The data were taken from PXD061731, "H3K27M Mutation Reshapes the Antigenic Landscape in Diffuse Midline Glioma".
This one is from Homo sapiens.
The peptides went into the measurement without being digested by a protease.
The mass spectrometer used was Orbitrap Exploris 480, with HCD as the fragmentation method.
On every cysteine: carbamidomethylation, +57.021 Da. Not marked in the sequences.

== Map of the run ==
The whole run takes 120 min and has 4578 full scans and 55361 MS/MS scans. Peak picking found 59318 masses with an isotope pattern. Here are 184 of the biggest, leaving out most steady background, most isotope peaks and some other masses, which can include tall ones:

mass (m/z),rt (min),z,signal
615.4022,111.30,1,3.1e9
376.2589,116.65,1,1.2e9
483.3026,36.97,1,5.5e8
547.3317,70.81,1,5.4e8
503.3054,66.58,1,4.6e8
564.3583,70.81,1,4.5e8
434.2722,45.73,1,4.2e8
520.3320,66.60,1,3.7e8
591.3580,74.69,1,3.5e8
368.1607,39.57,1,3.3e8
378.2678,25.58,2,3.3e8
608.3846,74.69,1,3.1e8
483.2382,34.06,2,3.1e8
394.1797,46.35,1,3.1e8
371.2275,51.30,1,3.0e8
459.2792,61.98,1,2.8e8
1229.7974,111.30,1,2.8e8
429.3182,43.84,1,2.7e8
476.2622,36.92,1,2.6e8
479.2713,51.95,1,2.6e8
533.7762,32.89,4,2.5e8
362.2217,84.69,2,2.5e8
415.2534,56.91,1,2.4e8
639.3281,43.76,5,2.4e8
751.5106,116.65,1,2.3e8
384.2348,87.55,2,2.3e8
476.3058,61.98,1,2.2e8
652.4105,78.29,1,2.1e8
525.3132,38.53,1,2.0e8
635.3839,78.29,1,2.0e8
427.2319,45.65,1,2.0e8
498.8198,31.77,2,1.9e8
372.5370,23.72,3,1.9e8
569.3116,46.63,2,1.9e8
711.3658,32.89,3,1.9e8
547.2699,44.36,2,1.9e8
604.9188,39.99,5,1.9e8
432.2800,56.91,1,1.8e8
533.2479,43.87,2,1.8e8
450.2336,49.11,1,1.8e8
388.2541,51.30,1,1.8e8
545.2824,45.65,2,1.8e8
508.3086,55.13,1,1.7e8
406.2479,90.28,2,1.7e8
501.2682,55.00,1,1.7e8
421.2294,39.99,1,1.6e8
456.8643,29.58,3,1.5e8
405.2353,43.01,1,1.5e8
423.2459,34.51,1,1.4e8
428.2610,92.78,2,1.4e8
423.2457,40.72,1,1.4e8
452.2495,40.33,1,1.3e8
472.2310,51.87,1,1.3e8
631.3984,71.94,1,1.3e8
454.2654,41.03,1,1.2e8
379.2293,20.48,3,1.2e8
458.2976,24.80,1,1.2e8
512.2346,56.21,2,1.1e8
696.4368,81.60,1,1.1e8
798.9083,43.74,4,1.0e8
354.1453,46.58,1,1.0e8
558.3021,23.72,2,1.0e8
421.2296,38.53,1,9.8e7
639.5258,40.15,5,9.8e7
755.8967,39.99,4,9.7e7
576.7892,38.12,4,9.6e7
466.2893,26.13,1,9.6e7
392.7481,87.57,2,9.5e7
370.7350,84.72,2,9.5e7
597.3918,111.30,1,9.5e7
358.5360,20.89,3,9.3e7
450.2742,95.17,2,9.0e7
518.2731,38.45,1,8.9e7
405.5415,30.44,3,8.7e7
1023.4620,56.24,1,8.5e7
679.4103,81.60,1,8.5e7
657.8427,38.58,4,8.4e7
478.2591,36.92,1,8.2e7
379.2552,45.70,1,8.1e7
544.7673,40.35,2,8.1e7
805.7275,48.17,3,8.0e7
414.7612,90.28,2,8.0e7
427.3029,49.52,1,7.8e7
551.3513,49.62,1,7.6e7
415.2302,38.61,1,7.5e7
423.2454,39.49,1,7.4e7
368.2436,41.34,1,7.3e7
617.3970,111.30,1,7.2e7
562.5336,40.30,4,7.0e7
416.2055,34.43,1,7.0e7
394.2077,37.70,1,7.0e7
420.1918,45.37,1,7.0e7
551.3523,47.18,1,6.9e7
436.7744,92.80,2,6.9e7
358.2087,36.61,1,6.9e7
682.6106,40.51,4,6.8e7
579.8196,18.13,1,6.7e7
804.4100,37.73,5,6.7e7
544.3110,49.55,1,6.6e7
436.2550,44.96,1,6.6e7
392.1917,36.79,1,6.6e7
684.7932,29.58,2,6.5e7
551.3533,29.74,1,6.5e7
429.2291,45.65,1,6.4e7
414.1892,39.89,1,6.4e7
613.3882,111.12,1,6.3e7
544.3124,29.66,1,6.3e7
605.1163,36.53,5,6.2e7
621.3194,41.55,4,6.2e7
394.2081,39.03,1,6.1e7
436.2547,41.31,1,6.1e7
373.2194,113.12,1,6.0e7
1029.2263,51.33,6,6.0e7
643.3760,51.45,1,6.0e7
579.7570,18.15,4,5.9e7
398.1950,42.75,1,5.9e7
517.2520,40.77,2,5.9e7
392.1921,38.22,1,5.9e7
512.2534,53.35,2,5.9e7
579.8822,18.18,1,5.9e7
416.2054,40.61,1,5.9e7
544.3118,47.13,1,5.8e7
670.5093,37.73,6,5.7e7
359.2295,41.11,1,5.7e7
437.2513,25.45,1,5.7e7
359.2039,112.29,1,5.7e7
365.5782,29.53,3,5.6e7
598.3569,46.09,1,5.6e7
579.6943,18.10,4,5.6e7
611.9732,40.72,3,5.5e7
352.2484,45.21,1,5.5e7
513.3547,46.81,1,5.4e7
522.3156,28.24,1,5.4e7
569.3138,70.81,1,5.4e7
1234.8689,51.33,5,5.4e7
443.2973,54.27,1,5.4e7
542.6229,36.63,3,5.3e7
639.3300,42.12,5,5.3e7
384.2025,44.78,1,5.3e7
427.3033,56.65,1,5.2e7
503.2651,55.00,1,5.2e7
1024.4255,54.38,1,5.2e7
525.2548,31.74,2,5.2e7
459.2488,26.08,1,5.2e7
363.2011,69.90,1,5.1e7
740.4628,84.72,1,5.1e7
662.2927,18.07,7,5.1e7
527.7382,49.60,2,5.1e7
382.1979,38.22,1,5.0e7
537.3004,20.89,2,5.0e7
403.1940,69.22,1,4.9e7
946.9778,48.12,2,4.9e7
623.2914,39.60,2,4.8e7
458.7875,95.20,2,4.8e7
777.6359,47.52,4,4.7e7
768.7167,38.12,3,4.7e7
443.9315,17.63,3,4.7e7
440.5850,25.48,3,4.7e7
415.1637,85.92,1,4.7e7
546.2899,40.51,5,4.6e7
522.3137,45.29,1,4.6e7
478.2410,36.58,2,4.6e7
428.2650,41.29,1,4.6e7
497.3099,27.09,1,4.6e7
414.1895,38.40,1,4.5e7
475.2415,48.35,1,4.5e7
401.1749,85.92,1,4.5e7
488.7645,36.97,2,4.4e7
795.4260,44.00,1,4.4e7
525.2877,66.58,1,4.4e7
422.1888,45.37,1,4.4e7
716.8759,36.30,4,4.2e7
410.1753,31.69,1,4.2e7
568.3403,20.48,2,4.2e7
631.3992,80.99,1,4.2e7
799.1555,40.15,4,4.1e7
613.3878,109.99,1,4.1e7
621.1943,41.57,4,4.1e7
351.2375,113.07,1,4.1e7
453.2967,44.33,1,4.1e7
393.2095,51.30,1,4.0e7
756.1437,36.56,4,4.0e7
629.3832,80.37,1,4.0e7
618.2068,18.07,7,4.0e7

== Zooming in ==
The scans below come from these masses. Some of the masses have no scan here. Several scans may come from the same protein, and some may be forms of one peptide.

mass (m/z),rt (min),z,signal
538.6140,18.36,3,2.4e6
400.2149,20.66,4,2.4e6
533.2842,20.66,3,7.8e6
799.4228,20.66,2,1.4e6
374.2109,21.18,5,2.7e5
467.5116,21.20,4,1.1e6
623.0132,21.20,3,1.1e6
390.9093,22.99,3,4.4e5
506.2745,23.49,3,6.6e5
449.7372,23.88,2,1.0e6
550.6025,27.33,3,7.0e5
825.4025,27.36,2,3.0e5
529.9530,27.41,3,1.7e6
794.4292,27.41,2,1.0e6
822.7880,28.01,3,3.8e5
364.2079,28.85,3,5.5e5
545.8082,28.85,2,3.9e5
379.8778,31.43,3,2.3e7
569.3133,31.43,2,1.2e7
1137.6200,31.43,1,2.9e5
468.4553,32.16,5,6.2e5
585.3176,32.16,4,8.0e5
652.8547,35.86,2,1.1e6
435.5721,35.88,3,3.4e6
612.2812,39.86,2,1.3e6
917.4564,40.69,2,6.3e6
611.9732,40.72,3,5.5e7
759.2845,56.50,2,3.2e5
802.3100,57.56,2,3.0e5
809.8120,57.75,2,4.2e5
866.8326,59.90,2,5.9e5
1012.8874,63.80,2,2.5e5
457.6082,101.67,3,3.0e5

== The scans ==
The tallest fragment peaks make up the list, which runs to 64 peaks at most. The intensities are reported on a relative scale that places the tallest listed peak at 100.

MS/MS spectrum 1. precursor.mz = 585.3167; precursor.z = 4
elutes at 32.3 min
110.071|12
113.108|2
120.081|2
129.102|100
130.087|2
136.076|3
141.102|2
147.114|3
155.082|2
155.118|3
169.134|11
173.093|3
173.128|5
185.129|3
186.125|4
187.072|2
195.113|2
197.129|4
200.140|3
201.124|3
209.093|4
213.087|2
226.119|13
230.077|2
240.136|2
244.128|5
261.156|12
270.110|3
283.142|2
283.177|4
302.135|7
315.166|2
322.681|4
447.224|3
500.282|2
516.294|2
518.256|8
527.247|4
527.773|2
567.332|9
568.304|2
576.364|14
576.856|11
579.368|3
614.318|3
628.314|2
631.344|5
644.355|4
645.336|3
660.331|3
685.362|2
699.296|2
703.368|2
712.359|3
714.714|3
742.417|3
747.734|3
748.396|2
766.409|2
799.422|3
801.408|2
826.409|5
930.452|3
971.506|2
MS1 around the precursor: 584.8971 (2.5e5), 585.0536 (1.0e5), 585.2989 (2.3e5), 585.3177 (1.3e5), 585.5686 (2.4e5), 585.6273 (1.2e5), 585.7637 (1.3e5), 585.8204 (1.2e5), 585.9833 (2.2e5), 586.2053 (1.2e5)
Peak assignments:
y(3) 302.135
y(7)^3+ 244.128
y(8) 801.408
y(9) 930.452
y(15)^2+ 799.422
y(19)^3+ 714.714
y(20)^3+ 747.734
b(2) 197.129
b(4) 516.294
b(5) 644.355
b(5)^2+ 322.681
b(9)^2+ 527.773
y(2)-H2O 187.072
y(7)-H2O 712.359
a(2) 169.134
Y immonium 136.076
Rank 1: PVYRQPPESLKLEAGDKKPDA
Estimated probability: 0.99
Source protein: NADH dehydrogenase [ubiquinone] iron-sulfur protein 3, mitochondrial (NDUFS3, O75489)

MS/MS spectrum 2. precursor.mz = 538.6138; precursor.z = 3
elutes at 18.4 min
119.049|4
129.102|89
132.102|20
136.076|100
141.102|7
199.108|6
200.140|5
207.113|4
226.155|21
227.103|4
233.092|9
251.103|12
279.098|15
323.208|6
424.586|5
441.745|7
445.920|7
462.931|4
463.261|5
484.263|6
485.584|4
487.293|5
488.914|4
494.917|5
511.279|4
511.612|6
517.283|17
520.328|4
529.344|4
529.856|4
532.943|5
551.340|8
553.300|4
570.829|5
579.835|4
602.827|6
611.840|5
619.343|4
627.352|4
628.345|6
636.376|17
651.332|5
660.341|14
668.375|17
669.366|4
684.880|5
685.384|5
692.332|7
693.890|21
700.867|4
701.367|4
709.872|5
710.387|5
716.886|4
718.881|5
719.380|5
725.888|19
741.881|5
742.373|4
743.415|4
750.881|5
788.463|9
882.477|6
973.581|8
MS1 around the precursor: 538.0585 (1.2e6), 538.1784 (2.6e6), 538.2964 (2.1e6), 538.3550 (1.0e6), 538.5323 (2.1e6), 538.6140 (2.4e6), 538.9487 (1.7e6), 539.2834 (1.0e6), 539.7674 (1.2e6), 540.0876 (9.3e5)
Peak assignments:
y(1) 132.102
y(7) 788.463
y(9) 973.581
y(9)^2+ 487.293
y(10)^2+ 551.340
y(12)^2+ 668.375
y(12)^3+ 445.920
y(13)^2+ 725.888
y(13)^3+ 484.263
b(2) 279.098
y(12)-CH4SO^2+ 636.376
y(13)-CH4SO^2+ 693.890
y(13)-H2O^2+ 716.886
a(2) 251.103
precursor-CH4SO^3+ 517.283
precursor-NH3^3+ 532.943
Y immonium 136.076
Rank 1: YDSM(ox)KGKGTRDKVL
Estimated probability: 0.99
Source protein: Annexin A2 (ANXA2, P07355) (or a close relative)

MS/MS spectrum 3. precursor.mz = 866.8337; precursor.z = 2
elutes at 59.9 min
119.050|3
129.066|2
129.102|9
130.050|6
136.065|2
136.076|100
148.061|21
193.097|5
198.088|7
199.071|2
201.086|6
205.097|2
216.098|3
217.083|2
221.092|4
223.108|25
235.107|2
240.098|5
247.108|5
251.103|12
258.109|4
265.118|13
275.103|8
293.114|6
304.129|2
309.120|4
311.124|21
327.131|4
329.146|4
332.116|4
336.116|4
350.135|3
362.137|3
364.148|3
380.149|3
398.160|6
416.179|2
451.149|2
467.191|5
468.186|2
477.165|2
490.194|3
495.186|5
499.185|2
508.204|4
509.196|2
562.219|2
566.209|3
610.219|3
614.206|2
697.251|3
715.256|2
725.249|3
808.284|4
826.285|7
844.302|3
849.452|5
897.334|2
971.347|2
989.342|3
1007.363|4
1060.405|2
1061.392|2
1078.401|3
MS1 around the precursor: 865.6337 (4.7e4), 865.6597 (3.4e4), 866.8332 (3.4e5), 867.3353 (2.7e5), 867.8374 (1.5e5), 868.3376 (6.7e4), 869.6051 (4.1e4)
Peak assignments:
y(1) 148.061
y(2) 311.124
y(3) 398.160
b(2) 293.114
b(3) 350.135
b(7) 844.302
b(8) 1007.363
b(9) 1078.401
y(1)-H2O 130.050
y(3)-H2O 380.149
y(4)-H2O 508.204
b(2)-H2O 275.103
b(4)-H2O 495.186
b(5)-H2O 610.219
b(6)-H2O 725.249
b(7)-H2O 826.285
a(2) 265.118
int. YG-CO 193.097
int. QS-H2O 198.088
int. DT-H2O 199.071
int. AE 201.086
int. QS 216.098
int. DT 217.083
int. YG 221.092
int. SY-CO 223.108
int. YA 235.107
int. EQ-H2O 240.098
int. SY 251.103
int. EQ 258.109
int. AEQ 329.146
int. AEQS 416.179
int. GYDD 451.149
int. YGYD 499.185
Y immonium 136.076
Rank 1: EYGYDDTYAEQSYE
Estimated probability: 0.99
Source protein: KH domain-containing, RNA-binding, signal transduction-associated protein 1 (KHDRBS1, Q07666)

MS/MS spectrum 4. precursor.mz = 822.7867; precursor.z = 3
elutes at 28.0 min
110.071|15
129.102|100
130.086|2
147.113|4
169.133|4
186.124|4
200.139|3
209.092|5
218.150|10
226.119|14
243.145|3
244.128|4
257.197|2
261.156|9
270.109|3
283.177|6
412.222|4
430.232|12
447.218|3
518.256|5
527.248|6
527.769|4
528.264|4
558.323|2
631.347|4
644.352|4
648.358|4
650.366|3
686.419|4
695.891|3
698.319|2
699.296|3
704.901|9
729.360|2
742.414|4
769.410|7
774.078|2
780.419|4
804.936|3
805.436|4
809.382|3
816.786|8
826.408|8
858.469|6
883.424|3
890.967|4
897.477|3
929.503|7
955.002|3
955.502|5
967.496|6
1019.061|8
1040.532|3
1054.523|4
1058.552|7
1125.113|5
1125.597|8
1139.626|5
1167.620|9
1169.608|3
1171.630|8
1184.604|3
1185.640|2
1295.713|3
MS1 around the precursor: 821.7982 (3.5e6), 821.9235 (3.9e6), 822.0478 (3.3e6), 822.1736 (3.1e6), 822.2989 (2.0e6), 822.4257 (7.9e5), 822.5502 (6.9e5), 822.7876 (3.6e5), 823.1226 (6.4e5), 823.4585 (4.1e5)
Relative to scan 1, this peptide measures about 128.10 Da heavier. Recurring here: that scan's b(5) and b(9)^2+. Moved by the same mass: that scan's y(3) to 430.232 (y(4) here), y(8) to 929.503 (y(9) here), y(9) to 1058.552 (y(10) here).
Peak assignments:
y(1) 147.113
y(2) 218.150
y(4) 430.232
y(5) 558.323
y(6) 686.419
y(8) 858.469
y(9) 929.503
y(10) 1058.552
y(11) 1171.630
y(12)^2+ 650.366
b(5) 644.352
b(8) 967.496
b(9) 1054.523
b(9)^2+ 527.769
b(10) 1167.620
b(11) 1295.713
b(11)^2+ 648.358
b(12)^2+ 704.901
b(14)^2+ 804.936
b(16)^2+ 890.967
b(17)^2+ 955.002
b(18)^2+ 1019.061
b(20)^2+ 1125.113
y(1)-H2O 129.102
y(1)-NH3 130.086
y(2)-H2O 200.139
y(4)-H2O 412.222
y(10)-H2O 1040.532
b(12)-H2O^2+ 695.891
a(2) 169.133
a(10) 1139.626
precursor-H2O^3+ 816.786
b(14)^2+ isotope 805.436
b(17)^2+ isotope 955.502
Rank 1: PVYRQPPESLKLEAGDKKPDAK
Estimated probability: 0.99
Source protein: NADH dehydrogenase [ubiquinone] iron-sulfur protein 3, mitochondrial (NDUFS3, O75489)

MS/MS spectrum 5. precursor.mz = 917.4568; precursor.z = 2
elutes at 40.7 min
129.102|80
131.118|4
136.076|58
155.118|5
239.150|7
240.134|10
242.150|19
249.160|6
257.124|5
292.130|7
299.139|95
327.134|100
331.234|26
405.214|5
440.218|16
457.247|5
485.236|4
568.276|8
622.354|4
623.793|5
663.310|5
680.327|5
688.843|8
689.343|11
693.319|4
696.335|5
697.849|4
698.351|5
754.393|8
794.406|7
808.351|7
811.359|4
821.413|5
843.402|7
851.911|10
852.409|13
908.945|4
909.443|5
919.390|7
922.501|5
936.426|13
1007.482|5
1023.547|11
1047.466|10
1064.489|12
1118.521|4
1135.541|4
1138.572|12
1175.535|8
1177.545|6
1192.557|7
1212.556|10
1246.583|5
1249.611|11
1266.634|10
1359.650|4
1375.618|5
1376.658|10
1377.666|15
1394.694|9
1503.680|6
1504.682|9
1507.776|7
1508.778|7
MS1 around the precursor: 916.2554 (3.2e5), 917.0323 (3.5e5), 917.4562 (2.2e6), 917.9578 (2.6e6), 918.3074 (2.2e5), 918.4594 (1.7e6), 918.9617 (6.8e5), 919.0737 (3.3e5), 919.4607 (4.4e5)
Peak assignments:
y(3) 331.234
y(5) 622.354
y(7) 794.406
y(8) 922.501
y(9) 1023.547
y(10) 1138.572
y(11) 1266.634
y(12) 1394.694
y(12)^2+ 697.849
y(13) 1507.776
y(13)^2+ 754.393
b(2) 327.134
b(3) 440.218
b(4) 568.276
b(5) 696.335
b(6) 811.359
b(10) 1212.556
b(11) 1375.618
b(12) 1503.680
b(14)^2+ 851.911
y(11)-NH3 1249.611
y(12)-NH3 1377.666
y(12)-H2O^2+ 688.843
y(12)-NH3^2+ 689.343
b(14)-NH3^2+ 843.402
a(2) 299.139
precursor-NH3^2+ 908.945
int. IQ 242.150
int. QQ 257.124
int. YQ 292.130
int. YIQ 405.214
int. IQQD 485.236
Y immonium 136.076
y(12)^2+ isotope 698.351
b(14)^2+ isotope 852.409
precursor-NH3^2+ isotope 909.443
b(12) isotope 1504.682
y(13) isotope 1508.778
Rank 1: YYIQQDTKGDYQKAL
Estimated probability: 0.99
Source protein: Annexin A2 (ANXA2, P07355) (or a close relative)

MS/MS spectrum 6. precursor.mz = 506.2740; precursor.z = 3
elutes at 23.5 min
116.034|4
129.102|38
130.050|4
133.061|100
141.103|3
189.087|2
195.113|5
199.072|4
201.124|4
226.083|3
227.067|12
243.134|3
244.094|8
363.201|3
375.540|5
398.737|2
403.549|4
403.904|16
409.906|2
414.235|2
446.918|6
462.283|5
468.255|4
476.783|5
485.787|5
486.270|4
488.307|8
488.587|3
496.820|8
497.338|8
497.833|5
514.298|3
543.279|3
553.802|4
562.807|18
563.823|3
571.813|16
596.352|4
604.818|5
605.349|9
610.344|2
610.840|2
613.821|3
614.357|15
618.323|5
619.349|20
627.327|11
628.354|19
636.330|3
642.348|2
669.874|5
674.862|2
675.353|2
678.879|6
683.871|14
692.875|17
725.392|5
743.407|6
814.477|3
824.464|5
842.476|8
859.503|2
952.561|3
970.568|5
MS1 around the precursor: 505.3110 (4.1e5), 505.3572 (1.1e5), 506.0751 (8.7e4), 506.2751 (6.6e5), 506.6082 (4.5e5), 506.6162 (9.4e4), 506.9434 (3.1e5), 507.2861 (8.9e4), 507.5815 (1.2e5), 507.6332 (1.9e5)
Peak assignments:
y(1) 133.061
b(4) 486.270
b(5) 614.357
b(6) 743.407
b(7) 842.476
b(8) 970.568
b(8)^2+ 485.787
b(9)^2+ 514.298
b(10)^2+ 571.813
b(11)^2+ 628.354
b(12)^2+ 692.875
y(1)-NH3 116.034
y(2)-H2O 244.094
y(11)-NH3^2+ 642.348
b(2)-H2O 199.072
b(4)-H2O 468.255
b(5)-H2O 596.352
b(6)-H2O 725.392
b(6)-H2O^2+ 363.201
b(7)-H2O 824.464
b(8)-H2O 952.561
b(8)-H2O^2+ 476.783
b(10)-H2O^2+ 562.807
b(11)-H2O^2+ 619.349
b(12)-H2O^2+ 683.871
a(2) 189.087
a(7) 814.477
int. SI 201.124
int. LE 243.134
int. EVKG 414.235
Rank 1: ESIRKEVKGDLEN
Estimated probability: 0.98
Source protein: Annexin A2 (ANXA2, P07355) (or a close relative)

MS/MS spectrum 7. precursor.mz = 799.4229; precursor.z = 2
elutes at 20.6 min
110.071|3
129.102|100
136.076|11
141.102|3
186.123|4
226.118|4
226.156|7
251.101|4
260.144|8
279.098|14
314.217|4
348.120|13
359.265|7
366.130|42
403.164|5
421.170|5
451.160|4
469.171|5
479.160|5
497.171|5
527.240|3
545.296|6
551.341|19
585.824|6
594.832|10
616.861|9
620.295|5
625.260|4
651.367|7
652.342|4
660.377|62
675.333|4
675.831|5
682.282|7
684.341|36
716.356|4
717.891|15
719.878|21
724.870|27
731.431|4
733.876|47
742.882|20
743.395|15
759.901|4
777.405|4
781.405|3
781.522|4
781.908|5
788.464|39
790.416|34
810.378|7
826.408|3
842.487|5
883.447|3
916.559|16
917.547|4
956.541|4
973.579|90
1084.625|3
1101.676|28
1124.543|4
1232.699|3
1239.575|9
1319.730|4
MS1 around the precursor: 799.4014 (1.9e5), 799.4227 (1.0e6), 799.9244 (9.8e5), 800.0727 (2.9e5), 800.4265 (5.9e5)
Compared with scan 2, this peptide measures about 15.99 Da lighter. Recurring here: scan 2's b(2), y(7), y(9) and y(10)^2+. Moved by the same mass, divided by the ion's charge: that scan's y(12)^2+ to 660.377, y(13)^2+ to 717.891.
Peak assignments:
y(3) 359.265
y(7) 788.464
y(8) 916.559
y(9) 973.579
y(10) 1101.676
y(10)^2+ 551.341
y(11)^2+ 616.861
y(12)^2+ 660.377
y(13)^2+ 717.891
b(2) 279.098
b(3) 366.130
b(4) 497.171
b(5) 625.260
b(6) 682.282
b(7) 810.378
b(10) 1124.543
b(11) 1239.575
b(11)^2+ 620.295
b(12)^2+ 684.341
b(13)^2+ 733.876
y(12)-H2O^2+ 651.367
b(3)-H2O 348.120
b(4)-H2O 479.160
b(12)-H2O^2+ 675.333
b(12)-NH3^2+ 675.831
b(13)-H2O^2+ 724.870
a(2) 251.101
precursor-H2O^2+ 790.416
int. KG 186.123
int. MK 260.144
int. KGK 314.217
Y immonium 136.076
Rank 1: YDSMKGKGTRDKVL
Estimated probability: 0.99
Source protein: Annexin A2 (ANXA2, P07355) (or a close relative)

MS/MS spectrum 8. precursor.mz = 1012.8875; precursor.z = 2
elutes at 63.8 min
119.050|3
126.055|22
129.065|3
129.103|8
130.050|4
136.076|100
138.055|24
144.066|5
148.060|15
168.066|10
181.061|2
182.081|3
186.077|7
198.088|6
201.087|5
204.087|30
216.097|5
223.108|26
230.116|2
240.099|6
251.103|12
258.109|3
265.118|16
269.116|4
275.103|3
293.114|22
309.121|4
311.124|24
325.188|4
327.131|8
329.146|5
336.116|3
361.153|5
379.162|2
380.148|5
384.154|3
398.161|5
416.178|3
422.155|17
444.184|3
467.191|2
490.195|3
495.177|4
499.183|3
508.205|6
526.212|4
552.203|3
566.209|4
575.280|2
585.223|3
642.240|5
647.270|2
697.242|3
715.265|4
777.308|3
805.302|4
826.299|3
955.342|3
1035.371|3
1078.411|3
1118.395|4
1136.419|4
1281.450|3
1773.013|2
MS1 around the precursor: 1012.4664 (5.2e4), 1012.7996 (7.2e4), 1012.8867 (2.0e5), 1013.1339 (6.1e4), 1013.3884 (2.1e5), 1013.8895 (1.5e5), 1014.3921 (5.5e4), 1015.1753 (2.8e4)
Against scan 3, the neutral mass is about 292.11 Da heavier. Shared peaks include scan 3's y(1), y(2) and y(3). Moved by the same mass: that scan's b(2) to 585.223 (b(4) here), b(3) to 642.240 (b(5) here), b(7) to 1136.419 (b(9) here).
Peak assignments:
y(1) 148.060
y(2) 311.124
y(3) 398.161
y(4) 526.212
b(2) 293.114
b(3) 422.155
b(4) 585.223
b(5) 642.240
b(6) 805.302
b(8) 1035.371
b(9) 1136.419
y(1)-H2O 130.050
y(3)-H2O 380.148
y(4)-H2O 508.205
b(2)-H2O 275.103
b(9)-H2O 1118.395
b(10)-H2O 1281.450
a(2) 265.118
a(6) 777.308
int. QS-H2O 198.088
int. AE 201.087
int. QS 216.097
int. SY-CO 223.108
int. EQ-CO 230.116
int. EQ-H2O 240.099
int. SY 251.103
int. EQ 258.109
int. AEQ 329.146
int. QSY-H2O 361.153
int. QSY 379.162
int. YGY 384.154
int. AEQS 416.178
int. YGYD 499.183
Y immonium 136.076
Rank 1: YEEYGYDDTYAEQSYE
Estimated probability: 0.99
Source protein: KH domain-containing, RNA-binding, signal transduction-associated protein 1 (KHDRBS1, Q07666)

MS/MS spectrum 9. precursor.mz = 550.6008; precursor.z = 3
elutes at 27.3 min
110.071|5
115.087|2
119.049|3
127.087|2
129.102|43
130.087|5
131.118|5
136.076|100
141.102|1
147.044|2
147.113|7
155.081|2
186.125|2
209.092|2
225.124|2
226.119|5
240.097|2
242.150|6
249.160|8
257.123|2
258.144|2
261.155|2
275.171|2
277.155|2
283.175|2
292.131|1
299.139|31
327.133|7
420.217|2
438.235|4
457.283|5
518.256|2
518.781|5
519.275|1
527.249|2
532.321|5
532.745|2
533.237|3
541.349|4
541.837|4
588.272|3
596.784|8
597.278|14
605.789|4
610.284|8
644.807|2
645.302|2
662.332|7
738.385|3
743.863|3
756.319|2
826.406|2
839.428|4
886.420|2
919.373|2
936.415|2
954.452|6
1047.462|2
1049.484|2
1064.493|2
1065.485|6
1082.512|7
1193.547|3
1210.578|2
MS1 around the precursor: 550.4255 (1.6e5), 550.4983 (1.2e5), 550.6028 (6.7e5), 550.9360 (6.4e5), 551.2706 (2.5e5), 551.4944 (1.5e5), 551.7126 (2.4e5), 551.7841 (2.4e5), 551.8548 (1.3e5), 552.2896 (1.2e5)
Compared with scan 5, this peptide measures about 184.12 Da lighter. Recurring here: that scan's b(2). Shifted by that mass: that scan's y(3) to 147.113 (y(1) here), y(5) to 438.235 (y(3) here), y(7) to 610.284 (y(5) here), y(8) to 738.385 (y(6) here), y(9) to 839.428 (y(7) here).
Peak assignments:
y(1) 147.113
y(2) 275.171
y(3) 438.235
y(5) 610.284
y(6) 738.385
y(7) 839.428
y(7)^2+ 420.217
y(8) 954.452
y(9) 1082.512
y(10) 1210.578
y(10)^2+ 605.789
y(11)^2+ 662.332
y(12)^2+ 743.863
b(2) 327.133
y(1)-H2O 129.102
y(1)-NH3 130.087
y(2)-NH3 258.144
y(9)-H2O 1064.493
y(9)-NH3 1065.485
y(10)-NH3 1193.547
y(10)-H2O^2+ 596.784
y(10)-NH3^2+ 597.278
a(2) 299.139
int. KG 186.125
int. IQ 242.150
int. YI-CO 249.160
int. QQ 257.123
int. YI 277.155
int. YQ 292.131
Y immonium 136.076
Rank 1: YYIQQDTKGDYQK
Estimated probability: 0.99
Source protein: Annexin A2 (ANXA2, P07355) (or a close relative)

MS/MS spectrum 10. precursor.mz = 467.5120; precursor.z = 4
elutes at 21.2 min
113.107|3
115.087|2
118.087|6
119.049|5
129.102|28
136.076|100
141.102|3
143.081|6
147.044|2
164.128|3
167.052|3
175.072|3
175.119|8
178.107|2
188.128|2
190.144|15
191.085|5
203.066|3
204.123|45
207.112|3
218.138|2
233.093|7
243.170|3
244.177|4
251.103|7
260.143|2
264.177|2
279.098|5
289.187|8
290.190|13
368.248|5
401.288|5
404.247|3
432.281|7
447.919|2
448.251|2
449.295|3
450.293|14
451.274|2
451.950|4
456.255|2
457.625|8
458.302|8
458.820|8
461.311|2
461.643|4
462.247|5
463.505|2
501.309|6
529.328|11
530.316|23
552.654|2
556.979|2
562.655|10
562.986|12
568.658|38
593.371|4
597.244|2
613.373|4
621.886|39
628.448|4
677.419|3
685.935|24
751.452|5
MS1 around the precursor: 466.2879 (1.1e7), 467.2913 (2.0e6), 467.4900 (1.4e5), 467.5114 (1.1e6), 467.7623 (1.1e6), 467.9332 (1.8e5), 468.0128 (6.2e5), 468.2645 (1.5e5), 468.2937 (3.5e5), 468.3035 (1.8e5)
Relative to scan 7, this peptide measures about 269.19 Da heavier. Recurring here: that scan's b(2). Moved by the same mass, divided by the ion's charge: scan 7's y(3) to 628.448 (y(5) here), y(10)^2+ to 685.935 (y(12)^2+ here), y(11)^2+ to 751.452 (y(13)^2+ here).
Peak assignments:
y(1) 175.119
y(3) 401.288
y(5) 628.448
y(7)^2+ 450.293
y(9)^2+ 529.328
y(10)^2+ 593.371
y(11)^2+ 621.886
y(12)^2+ 685.935
y(12)^3+ 457.625
y(13)^2+ 751.452
y(13)^3+ 501.309
y(14)^3+ 530.316
y(15)^3+ 568.658
b(2) 279.098
y(11)-NH3^2+ 613.373
y(12)-NH3^2+ 677.419
a(2) 251.103
int. DS-CO 175.072
int. DS 203.066
int. MK 260.143
Y immonium 136.076
Rank 1: YDSMKGKGTRDKVLIR
Estimated probability: 0.99
Source protein: Annexin A2 (ANXA2, P07355) (or a close relative)

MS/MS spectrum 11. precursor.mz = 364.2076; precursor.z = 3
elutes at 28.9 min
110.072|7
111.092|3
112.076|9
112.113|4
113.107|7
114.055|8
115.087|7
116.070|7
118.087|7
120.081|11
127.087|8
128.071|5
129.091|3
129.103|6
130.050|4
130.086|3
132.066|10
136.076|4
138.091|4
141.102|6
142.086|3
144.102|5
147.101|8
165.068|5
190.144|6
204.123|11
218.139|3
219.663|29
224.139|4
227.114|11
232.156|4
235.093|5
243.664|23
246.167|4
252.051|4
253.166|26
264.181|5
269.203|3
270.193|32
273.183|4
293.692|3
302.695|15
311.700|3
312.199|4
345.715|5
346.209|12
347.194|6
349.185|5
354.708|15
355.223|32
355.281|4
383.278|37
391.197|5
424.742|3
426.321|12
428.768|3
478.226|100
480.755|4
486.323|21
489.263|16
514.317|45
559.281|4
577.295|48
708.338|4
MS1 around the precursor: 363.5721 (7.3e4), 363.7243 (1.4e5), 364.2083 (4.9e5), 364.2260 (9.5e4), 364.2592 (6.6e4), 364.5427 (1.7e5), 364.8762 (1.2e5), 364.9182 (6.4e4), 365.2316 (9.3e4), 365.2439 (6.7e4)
Peak assignments:
y(2) 235.093
y(3) 391.197
y(4) 478.226
y(5) 577.295
y(6) 708.338
y(8)^2+ 489.263
b(2) 270.193
b(3) 383.278
b(4) 514.317
b(7)^2+ 428.768
y(1)-H2O 130.050
y(5)-H2O 559.281
y(8)-NH3^2+ 480.755
b(2)-NH3 253.166
b(2)-NH3^2+ 127.087
a(3) 355.281
a(4) 486.323
Rank 1: IRIMVSRSE
Estimated probability: 0.99
Source protein: Annexin A2 (ANXA2, P07355) (or a close relative)

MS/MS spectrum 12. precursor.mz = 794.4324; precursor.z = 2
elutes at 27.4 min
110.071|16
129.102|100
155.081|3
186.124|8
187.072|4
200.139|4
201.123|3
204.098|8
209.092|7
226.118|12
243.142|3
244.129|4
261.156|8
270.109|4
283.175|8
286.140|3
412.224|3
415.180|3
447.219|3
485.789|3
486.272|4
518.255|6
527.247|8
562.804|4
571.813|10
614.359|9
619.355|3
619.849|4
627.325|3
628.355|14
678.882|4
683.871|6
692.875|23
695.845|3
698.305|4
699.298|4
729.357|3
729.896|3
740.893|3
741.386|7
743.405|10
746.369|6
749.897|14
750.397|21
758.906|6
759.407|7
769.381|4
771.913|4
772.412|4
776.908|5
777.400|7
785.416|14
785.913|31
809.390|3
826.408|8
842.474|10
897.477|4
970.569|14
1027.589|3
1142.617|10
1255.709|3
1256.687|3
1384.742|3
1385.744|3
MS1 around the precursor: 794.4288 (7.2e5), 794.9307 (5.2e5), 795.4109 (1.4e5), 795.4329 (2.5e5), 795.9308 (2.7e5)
Relative to scan 6, this peptide measures about 71.05 Da heavier. The peaks in common include that scan's b(5), b(6), b(7), b(8), b(8)^2+, b(10)^2+, b(11)^2+ and b(12)^2+.
Peak assignments:
y(2) 204.098
y(7) 746.369
y(13)^2+ 729.896
b(4) 486.272
b(5) 614.359
b(6) 743.405
b(7) 842.474
b(8) 970.569
b(8)^2+ 485.789
b(9) 1027.589
b(10) 1142.617
b(10)^2+ 571.813
b(11) 1255.709
b(11)^2+ 628.355
b(12) 1384.742
b(12)^2+ 692.875
b(13)^2+ 749.897
y(2)-NH3 187.072
b(10)-H2O^2+ 562.804
b(11)-H2O^2+ 619.355
b(12)-H2O^2+ 683.871
b(13)-H2O^2+ 740.893
b(13)-NH3^2+ 741.386
precursor-H2O^2+ 785.416
precursor-NH3^2+ 785.913
int. KG 186.124
int. SI 201.123
int. GDL 286.140
int. GDLE 415.180
b(13)^2+ isotope 750.397
b(12) isotope 1385.744
Rank 1: ESIRKEVKGDLENA
Estimated probability: 0.90
Source protein: Annexin A2 (ANXA2, P07355) (or a close relative)

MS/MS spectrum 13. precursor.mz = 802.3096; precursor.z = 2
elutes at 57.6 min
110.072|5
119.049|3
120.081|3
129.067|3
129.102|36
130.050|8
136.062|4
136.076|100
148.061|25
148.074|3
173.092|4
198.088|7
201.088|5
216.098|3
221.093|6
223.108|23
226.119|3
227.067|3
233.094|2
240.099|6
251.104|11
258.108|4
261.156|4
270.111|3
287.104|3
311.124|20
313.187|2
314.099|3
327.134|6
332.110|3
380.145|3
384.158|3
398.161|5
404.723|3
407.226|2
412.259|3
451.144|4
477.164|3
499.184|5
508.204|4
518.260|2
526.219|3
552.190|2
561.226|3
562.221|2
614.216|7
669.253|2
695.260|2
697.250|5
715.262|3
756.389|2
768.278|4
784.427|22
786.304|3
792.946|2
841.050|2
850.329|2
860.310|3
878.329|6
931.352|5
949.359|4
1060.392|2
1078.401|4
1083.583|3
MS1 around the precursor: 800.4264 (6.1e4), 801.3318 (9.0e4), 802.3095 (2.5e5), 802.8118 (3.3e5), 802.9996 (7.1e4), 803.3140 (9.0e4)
Compared with scan 3, this peptide measures about 129.05 Da lighter. Shared peaks include that scan's y(1), y(2) and y(3). Shifted by that mass: that scan's b(3) to 221.093 (b(2) here), b(7) to 715.262 (b(6) here), b(8) to 878.329 (b(7) here), b(9) to 949.359 (b(8) here).
Peak assignments:
y(1) 148.061
y(2) 311.124
y(3) 398.161
y(4) 526.219
b(2) 221.093
b(3) 384.158
b(4) 499.184
b(5) 614.216
b(6) 715.262
b(7) 878.329
b(8) 949.359
b(9) 1078.401
y(1)-H2O 130.050
y(3)-H2O 380.145
y(4)-H2O 508.204
b(6)-H2O 697.250
b(7)-H2O 860.310
b(8)-H2O 931.352
b(9)-H2O 1060.392
a(7) 850.329
int. AE-CO 173.092
int. QS-H2O 198.088
int. AE 201.088
int. QS 216.098
int. SY-CO 223.108
int. SY-H2O 233.094
int. EQ-H2O 240.099
int. SY 251.104
int. EQ 258.108
int. DDT-H2O 314.099
int. DDT 332.110
Y immonium 136.076
Rank 1: YGYDDTYAEQSYE
Estimated probability: 0.99
Source protein: KH domain-containing, RNA-binding, signal transduction-associated protein 1 (KHDRBS1, Q07666)

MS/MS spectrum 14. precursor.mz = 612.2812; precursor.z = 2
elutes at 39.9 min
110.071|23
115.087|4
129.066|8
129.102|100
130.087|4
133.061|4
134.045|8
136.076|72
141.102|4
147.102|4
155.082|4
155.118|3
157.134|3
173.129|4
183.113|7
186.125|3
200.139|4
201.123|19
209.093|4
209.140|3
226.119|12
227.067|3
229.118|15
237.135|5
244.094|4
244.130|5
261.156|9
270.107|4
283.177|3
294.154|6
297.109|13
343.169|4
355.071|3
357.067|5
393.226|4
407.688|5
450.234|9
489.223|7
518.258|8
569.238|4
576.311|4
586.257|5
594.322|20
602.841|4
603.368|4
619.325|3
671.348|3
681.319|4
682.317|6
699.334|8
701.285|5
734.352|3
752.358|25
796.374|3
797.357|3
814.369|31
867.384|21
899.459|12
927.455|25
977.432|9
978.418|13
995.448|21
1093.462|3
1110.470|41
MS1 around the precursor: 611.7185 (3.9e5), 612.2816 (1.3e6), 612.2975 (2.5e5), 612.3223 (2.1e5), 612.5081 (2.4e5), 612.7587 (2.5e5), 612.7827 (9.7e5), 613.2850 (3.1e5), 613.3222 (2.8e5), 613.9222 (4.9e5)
Peak assignments:
y(1) 134.045
y(2) 297.109
y(5) 681.319
y(6) 752.358
y(7) 867.384
y(8) 995.448
y(9) 1110.470
b(2) 229.118
b(7) 814.369
b(7)^2+ 407.688
b(8) 927.455
y(6)-H2O 734.352
y(8)-H2O 977.432
y(8)-NH3 978.418
y(8)-H2O^2+ 489.223
b(6)-NH3 682.317
a(2) 201.123
a(8) 899.459
int. DQ 244.094
Y immonium 136.076
Rank 1: IDQDARDLYD
Estimated probability: 0.99
Source protein: Annexin A2 (ANXA2, P07355)

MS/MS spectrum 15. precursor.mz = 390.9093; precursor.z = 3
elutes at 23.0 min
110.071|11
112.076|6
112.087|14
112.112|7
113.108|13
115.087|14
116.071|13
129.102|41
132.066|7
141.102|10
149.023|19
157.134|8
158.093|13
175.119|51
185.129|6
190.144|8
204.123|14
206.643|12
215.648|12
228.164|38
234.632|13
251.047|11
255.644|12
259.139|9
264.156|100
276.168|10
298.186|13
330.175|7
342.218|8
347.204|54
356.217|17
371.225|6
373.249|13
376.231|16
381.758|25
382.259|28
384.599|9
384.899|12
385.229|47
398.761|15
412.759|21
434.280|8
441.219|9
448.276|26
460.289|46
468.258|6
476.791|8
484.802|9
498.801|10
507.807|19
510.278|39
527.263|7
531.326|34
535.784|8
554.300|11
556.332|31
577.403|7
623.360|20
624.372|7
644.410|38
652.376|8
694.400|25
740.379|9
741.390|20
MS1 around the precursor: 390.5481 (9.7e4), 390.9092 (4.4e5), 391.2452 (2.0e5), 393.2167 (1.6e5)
Peak assignments:
y(1) 175.119
y(2) 276.168
y(3) 347.204
y(4) 460.289
y(5) 531.326
y(6) 644.410
y(9)^2+ 507.807
b(3)^2+ 206.643
b(4)^2+ 264.156
b(6)^2+ 356.217
b(7)^2+ 412.759
b(8)^2+ 448.276
b(9)^2+ 498.801
y(1)-NH3 158.093
y(2)-NH3 259.139
y(3)-NH3 330.175
b(4)-NH3 510.278
b(4)-NH3^2+ 255.644
b(5)-NH3 623.360
b(6)-NH3 694.400
precursor-NH3^3+ 385.229
int. IA-CO 157.134
int. IA 185.129
R-NH3 immonium 112.087
Rank 1: RVRDIAIATR
Estimated probability: 0.99
Source protein: ATPase family AAA domain-containing protein 3A (ATAD3A, Q9NVI7) (or a close relative)

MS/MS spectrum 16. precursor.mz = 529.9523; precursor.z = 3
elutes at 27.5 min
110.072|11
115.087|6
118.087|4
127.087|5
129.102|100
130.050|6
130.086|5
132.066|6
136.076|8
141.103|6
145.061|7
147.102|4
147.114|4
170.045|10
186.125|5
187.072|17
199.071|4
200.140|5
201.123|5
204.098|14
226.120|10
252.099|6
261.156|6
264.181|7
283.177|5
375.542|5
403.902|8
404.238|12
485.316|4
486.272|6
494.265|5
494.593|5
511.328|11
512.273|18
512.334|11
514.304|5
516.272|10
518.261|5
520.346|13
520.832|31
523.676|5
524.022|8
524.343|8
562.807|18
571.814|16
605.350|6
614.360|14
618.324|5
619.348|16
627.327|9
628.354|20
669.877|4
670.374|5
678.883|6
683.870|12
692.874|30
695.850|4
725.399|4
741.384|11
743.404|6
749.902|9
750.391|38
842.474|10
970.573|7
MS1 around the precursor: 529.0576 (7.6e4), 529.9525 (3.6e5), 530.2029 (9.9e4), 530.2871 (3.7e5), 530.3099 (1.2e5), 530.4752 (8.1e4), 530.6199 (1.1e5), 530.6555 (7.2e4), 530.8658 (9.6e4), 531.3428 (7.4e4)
The same neutral mass as scan 12, at another charge and at about the same time. The peaks in common include that scan's b(6), b(7), b(8), b(10)^2+, b(11)^2+, b(12)^2+, b(13)^2+ and y(2).
Peak assignments:
y(2) 204.098
b(4) 486.272
b(5) 614.360
b(6) 743.404
b(7) 842.474
b(8) 970.573
b(9)^2+ 514.304
b(10)^2+ 571.814
b(11)^2+ 628.354
b(12)^2+ 692.874
b(13)^2+ 749.902
y(2)-NH3 187.072
b(2)-H2O 199.071
b(6)-H2O 725.399
b(10)-H2O^2+ 562.807
b(11)-H2O^2+ 619.348
b(12)-H2O^2+ 683.870
b(13)-NH3^2+ 741.384
Rank 1: ESIRKEVKGDLENA
Estimated probability: 0.99
Source protein: Annexin A2 (ANXA2, P07355) (or a close relative)

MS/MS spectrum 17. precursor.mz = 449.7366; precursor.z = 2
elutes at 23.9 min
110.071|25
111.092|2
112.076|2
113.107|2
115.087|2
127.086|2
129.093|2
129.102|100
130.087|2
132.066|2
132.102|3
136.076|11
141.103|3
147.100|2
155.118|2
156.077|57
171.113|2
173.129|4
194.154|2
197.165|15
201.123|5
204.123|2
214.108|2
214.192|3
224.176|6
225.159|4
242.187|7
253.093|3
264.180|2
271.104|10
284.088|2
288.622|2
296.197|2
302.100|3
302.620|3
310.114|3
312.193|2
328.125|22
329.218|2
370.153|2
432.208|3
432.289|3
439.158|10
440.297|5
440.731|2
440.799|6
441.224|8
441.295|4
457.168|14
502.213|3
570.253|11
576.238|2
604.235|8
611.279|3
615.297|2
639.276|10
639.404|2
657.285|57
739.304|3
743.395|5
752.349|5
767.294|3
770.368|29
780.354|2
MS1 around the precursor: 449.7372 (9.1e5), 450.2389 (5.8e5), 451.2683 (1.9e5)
Peak assignments:
y(1) 156.077
y(2) 271.104
y(3) 328.125
y(4) 457.168
y(5) 570.253
y(6) 657.285
y(7) 770.368
b(2) 242.187
b(3) 329.218
b(7) 743.395
y(2)-H2O 253.093
y(3)-H2O 310.114
y(4)-H2O 439.158
y(6)-H2O 639.276
b(2)-H2O 224.176
b(2)-NH3 225.159
b(3)-NH3 312.193
a(2) 214.192
precursor-H2O^2+ 440.731
precursor-NH3^2+ 441.224
int. LS-CO 173.129
int. LS 201.123
int. EGD-H2O 284.088
int. EGD 302.100
H immonium 110.071
Rank 1: KLSLEGDH
Estimated probability: 0.99
Source protein: Annexin A2 (ANXA2, P07355) (or a close relative)

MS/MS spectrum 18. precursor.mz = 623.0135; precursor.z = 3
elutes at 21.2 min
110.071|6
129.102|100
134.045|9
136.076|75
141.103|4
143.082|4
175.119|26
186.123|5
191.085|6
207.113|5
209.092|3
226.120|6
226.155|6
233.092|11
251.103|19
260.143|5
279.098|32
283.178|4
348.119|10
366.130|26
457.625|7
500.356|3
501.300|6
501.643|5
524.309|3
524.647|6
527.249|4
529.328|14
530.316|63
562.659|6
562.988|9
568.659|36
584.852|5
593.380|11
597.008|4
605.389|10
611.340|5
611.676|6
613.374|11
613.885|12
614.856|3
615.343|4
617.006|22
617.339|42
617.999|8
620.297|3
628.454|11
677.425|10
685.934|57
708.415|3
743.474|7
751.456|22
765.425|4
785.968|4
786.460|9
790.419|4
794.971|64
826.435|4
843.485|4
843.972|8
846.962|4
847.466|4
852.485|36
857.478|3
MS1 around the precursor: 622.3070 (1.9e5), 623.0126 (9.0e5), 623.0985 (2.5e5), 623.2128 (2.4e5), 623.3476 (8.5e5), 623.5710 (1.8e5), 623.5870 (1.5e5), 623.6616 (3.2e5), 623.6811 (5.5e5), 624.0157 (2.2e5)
Same neutral mass as scan 10, at another charge and at about the same time. The peaks in common include scan 10's y(1), y(5), y(9)^2+, y(10)^2+, y(12)^2+, y(13)^2+, y(14)^3+ and y(15)^3+.
Peak assignments:
y(1) 175.119
y(4) 500.356
y(5) 628.454
y(6) 743.474
y(9)^2+ 529.328
y(10)^2+ 593.380
y(12)^2+ 685.934
y(13)^2+ 751.456
y(14)^2+ 794.971
y(14)^3+ 530.316
y(15)^2+ 852.485
y(15)^3+ 568.659
b(2) 279.098
b(3) 366.130
b(11)^2+ 620.297
b(14)^2+ 790.419
b(15)^2+ 846.962
y(11)-NH3^2+ 613.374
y(12)-NH3^2+ 677.425
y(14)-H2O^2+ 785.968
y(14)-NH3^2+ 786.460
y(15)-H2O^2+ 843.485
y(15)-NH3^2+ 843.972
b(3)-H2O 348.119
a(2) 251.103
precursor-H2O^3+ 617.006
precursor-NH3^3+ 617.339
int. KG 186.123
int. MK 260.143
Y immonium 136.076
b(15)^2+ isotope 847.466
Rank 1: YDSMKGKGTRDKVLIR
Estimated probability: 0.99
Source protein: Annexin A2 (ANXA2, P07355) (or a close relative)

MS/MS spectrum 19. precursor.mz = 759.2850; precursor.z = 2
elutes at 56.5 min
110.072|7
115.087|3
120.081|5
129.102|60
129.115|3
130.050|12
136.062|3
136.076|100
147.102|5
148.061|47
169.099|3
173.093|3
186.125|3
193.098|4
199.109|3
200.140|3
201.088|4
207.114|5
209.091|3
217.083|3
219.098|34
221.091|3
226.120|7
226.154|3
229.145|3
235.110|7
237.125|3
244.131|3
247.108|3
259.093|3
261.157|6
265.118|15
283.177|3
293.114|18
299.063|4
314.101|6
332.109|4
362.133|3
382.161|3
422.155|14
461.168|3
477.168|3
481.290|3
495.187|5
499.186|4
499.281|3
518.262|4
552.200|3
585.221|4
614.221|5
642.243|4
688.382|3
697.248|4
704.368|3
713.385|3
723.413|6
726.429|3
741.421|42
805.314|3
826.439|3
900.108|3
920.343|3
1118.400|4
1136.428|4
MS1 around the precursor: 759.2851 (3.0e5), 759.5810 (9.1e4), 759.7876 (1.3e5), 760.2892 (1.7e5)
Against scan 8, this peptide measures about 507.21 Da lighter. Recurring here: that scan's b(2), b(3), b(4), b(5), b(6) and y(1).
Peak assignments:
y(1) 148.061
y(2) 219.098
y(3) 382.161
b(2) 293.114
b(3) 422.155
b(4) 585.221
b(5) 642.243
b(6) 805.314
b(7) 920.343
y(1)-H2O 130.050
y(2)-H2O 201.088
b(9)-H2O 1118.400
a(2) 265.118
int. YG-CO 193.098
int. YA-CO 207.114
int. DT 217.083
int. YG 221.091
int. YA 235.110
int. EE 259.093
int. DDT-H2O 314.101
int. DDT 332.109
int. YGYD 499.186
Y immonium 136.076
Rank 1: YEEYGYDDTYAE
Estimated probability: 0.99
Source protein: KH domain-containing, RNA-binding, signal transduction-associated protein 1 (KHDRBS1, Q07666)

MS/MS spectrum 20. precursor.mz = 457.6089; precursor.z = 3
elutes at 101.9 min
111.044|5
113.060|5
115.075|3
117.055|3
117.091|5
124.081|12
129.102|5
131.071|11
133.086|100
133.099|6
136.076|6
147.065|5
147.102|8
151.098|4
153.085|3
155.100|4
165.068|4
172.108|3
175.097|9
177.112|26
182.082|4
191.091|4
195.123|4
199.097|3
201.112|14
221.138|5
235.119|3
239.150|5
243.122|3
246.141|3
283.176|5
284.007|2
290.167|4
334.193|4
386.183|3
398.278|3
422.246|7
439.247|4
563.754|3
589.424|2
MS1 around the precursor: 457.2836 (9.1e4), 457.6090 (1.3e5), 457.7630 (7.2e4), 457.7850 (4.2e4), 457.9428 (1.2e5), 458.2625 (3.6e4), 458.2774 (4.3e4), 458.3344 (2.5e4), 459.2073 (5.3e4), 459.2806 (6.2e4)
Peak assignments: none made
Rank 1: unknown

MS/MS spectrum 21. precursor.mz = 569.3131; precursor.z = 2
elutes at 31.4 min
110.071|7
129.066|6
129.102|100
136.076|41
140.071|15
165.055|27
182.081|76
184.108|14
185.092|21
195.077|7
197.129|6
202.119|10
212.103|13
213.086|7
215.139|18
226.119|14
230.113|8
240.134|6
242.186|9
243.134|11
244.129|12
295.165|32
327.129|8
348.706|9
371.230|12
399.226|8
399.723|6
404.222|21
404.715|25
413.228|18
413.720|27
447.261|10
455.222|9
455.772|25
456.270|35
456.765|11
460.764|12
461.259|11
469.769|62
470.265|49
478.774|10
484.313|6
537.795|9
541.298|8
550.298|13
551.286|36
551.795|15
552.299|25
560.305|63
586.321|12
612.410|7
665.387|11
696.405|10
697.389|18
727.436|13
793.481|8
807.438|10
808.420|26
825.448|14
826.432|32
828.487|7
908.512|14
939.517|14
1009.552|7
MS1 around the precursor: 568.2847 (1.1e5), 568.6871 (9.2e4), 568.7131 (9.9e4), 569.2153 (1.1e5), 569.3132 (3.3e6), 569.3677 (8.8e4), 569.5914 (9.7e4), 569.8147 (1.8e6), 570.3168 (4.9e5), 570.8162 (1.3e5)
Peak assignments:
y(1) 182.081
y(2) 295.165
y(4) 552.299
y(5) 665.387
y(6) 793.481
y(7) 908.512
y(8) 1009.552
b(2) 230.113
b(5) 586.321
b(8)^2+ 478.774
b(2)-H2O 212.103
b(2)-NH3 213.086
b(3)-H2O 327.129
b(4)-H2O 455.222
b(6)-H2O 696.405
b(6)-NH3 697.389
b(6)-H2O^2+ 348.706
b(7)-H2O 825.448
b(7)-NH3 826.432
b(7)-H2O^2+ 413.228
b(7)-NH3^2+ 413.720
b(8)-NH3 939.517
b(8)-H2O^2+ 469.769
b(8)-NH3^2+ 470.265
a(2) 202.119
precursor-H2O^2+ 560.305
int. EL-CO 215.139
int. KL 242.186
int. EL 243.134
int. DK 244.129
int. LKE 371.230
int. LKEL 484.313
Y immonium 136.076
Rank 1: QTDKLKELY
Estimated probability: 0.99
Source protein: Signal recognition particle subunit SRP72 (SRP72, O76094)

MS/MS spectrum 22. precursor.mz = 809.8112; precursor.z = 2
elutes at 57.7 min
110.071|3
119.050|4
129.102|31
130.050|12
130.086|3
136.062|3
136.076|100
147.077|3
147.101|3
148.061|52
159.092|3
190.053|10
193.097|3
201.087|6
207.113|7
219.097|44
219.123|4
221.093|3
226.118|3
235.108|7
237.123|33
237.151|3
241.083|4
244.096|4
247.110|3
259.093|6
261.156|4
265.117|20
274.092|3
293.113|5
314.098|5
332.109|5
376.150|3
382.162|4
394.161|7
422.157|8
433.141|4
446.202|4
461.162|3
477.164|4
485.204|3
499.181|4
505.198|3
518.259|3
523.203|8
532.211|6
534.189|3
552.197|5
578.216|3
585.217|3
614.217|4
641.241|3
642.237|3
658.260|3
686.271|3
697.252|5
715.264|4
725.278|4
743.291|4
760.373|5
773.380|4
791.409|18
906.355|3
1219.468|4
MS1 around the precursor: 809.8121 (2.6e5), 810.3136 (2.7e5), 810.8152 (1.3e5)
Compared with scan 19, this peptide measures about 101.05 Da heavier. Shared peaks include scan 19's y(1), y(2) and y(3). Moved by the same mass: scan 19's b(2) to 394.161 (b(3) here), b(3) to 523.203 (b(4) here), b(4) to 686.271 (b(5) here), b(5) to 743.291 (b(6) here), b(6) to 906.355 (b(7) here).
Peak assignments:
y(1) 148.061
y(2) 219.097
y(3) 382.162
b(2) 265.117
b(3) 394.161
b(4) 523.203
b(5) 686.271
b(6) 743.291
b(7) 906.355
y(1)-H2O 130.050
y(2)-H2O 201.087
b(2)-H2O 247.110
b(3)-H2O 376.150
b(4)-H2O 505.198
b(6)-H2O 725.278
a(2) 237.123
int. YG-CO 193.097
int. YA-CO 207.113
int. YG 221.093
int. YA 235.108
int. EE-H2O 241.083
int. EE 259.093
int. YE 293.113
int. DDT-H2O 314.098
int. DDT 332.109
int. YEE 422.157
int. YGYD 499.181
int. YEEY 585.217
Y immonium 136.076
Rank 1: TYEEYGYDDTYAE
Estimated probability: 0.99
Source protein: KH domain-containing, RNA-binding, signal transduction-associated protein 1 (KHDRBS1, Q07666)

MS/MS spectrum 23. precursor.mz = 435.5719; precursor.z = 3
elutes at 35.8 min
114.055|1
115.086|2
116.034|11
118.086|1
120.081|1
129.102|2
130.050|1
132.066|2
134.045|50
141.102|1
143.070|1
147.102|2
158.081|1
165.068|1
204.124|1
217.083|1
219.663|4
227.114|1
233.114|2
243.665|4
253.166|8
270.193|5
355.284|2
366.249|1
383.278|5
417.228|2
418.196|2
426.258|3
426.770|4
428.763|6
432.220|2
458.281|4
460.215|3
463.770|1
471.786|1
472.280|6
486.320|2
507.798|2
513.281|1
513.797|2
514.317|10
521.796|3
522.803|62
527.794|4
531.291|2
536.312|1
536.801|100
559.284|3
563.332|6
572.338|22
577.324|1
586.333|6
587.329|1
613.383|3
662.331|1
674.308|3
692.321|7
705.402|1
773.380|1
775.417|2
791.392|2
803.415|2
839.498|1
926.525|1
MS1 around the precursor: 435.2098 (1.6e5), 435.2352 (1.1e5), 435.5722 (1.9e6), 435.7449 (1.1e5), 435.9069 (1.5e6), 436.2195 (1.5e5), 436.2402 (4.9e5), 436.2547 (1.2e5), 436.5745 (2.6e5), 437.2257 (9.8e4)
Against scan 11, this peptide measures about 214.09 Da heavier. Recurring here: that scan's b(2), b(3), b(4) and b(7)^2+. Shifted by that mass: scan 11's y(4) to 692.321 (y(6) here), y(5) to 791.392 (y(7) here).
Peak assignments:
y(1) 134.045
y(2) 233.114
y(6) 692.321
y(7) 791.392
b(2) 270.193
b(3) 383.278
b(4) 514.317
b(5) 613.383
b(7)^2+ 428.763
b(8)^2+ 472.280
b(9)^2+ 536.801
b(10)^2+ 586.333
y(1)-H2O 116.034
y(6)-H2O 674.308
y(7)-H2O 773.380
b(2)-NH3 253.166
b(3)-NH3 366.249
b(7)-NH3 839.498
b(8)-NH3 926.525
b(8)-NH3^2+ 463.770
b(9)-H2O^2+ 527.794
b(10)-H2O^2+ 577.324
a(3) 355.284
a(4) 486.320
int. SE 217.083
int. SRSE 460.215
Rank 1: IRIMVSRSEVD
Estimated probability: 0.99
Source protein: Annexin A2 (ANXA2, P07355) (or a close relative)

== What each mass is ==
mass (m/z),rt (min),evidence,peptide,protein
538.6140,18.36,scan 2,YDSM(ox)KGKGTRDKVL,ANXA2 (or a close relative)
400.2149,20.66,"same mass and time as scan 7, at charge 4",YDSMKGKGTRDKVL,ANXA2 (or a close relative)
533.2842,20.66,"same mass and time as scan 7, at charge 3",YDSMKGKGTRDKVL,ANXA2 (or a close relative)
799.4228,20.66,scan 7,YDSMKGKGTRDKVL,ANXA2 (or a close relative)
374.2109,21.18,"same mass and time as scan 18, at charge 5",YDSMKGKGTRDKVLIR,ANXA2 (or a close relative)
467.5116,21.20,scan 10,YDSMKGKGTRDKVLIR,ANXA2 (or a close relative)
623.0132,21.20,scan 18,YDSMKGKGTRDKVLIR,ANXA2 (or a close relative)
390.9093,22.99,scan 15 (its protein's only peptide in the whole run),RVRDIAIATR,ATAD3A (or a close relative) (rests on one peptide)
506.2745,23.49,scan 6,ESIRKEVKGDLEN,ANXA2 (or a close relative)
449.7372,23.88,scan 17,KLSLEGDH,ANXA2 (or a close relative)
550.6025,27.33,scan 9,YYIQQDTKGDYQK,ANXA2 (or a close relative)
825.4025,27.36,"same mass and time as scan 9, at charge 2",YYIQQDTKGDYQK,ANXA2 (or a close relative)
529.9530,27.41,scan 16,ESIRKEVKGDLENA,ANXA2 (or a close relative)
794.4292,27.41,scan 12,ESIRKEVKGDLENA,ANXA2 (or a close relative)
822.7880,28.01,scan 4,PVYRQPPESLKLEAGDKKPDAK,NDUFS3
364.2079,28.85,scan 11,IRIMVSRSE,ANXA2 (or a close relative)
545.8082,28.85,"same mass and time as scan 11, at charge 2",IRIMVSRSE,ANXA2 (or a close relative)
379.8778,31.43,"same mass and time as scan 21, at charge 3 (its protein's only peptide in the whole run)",QTDKLKELY,SRP72 (rests on one peptide)
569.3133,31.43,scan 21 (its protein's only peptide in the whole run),QTDKLKELY,SRP72 (rests on one peptide)
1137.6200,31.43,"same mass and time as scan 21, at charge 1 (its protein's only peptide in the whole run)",QTDKLKELY,SRP72 (rests on one peptide)
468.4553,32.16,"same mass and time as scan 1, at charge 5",PVYRQPPESLKLEAGDKKPDA,NDUFS3
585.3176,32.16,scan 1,PVYRQPPESLKLEAGDKKPDA,NDUFS3
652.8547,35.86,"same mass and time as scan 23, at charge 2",IRIMVSRSEVD,ANXA2 (or a close relative)
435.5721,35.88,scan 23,IRIMVSRSEVD,ANXA2 (or a close relative)
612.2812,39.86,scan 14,IDQDARDLYD,ANXA2
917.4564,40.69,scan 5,YYIQQDTKGDYQKAL,ANXA2 (or a close relative)
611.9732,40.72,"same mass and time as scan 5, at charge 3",YYIQQDTKGDYQKAL,ANXA2 (or a close relative)
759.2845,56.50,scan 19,YEEYGYDDTYAE,KHDRBS1
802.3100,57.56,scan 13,YGYDDTYAEQSYE,KHDRBS1
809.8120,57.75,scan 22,TYEEYGYDDTYAE,KHDRBS1
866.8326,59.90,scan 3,EYGYDDTYAEQSYE,KHDRBS1
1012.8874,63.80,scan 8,YEEYGYDDTYAEQSYE,KHDRBS1
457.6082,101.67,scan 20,unassigned,-

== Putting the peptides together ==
- Scans 1 and 4: 2 peptides of NADH dehydrogenase [ubiquinone] iron-sulfur protein 3, mitochondrial (NDUFS3, O75489). These scans cover residues 243-264 of its 264 residues.
- Scans 2, 5, 6, 7, 9, 10, 11, 12, 14, 16, 17, 18 and 23: 10 peptides of Annexin A2 (ANXA2, P07355). These scans cover residues 10-17, 191-200, 242-255, 275-299 and 317-331 of its 339 residues. 9 of the peptides could also come from a close relative.
- Scans 3, 8, 13, 19 and 22: 5 peptides of KH domain-containing, RNA-binding, signal transduction-associated protein 1 (KHDRBS1, Q07666). These scans cover residues 365-381 of its 443 residues.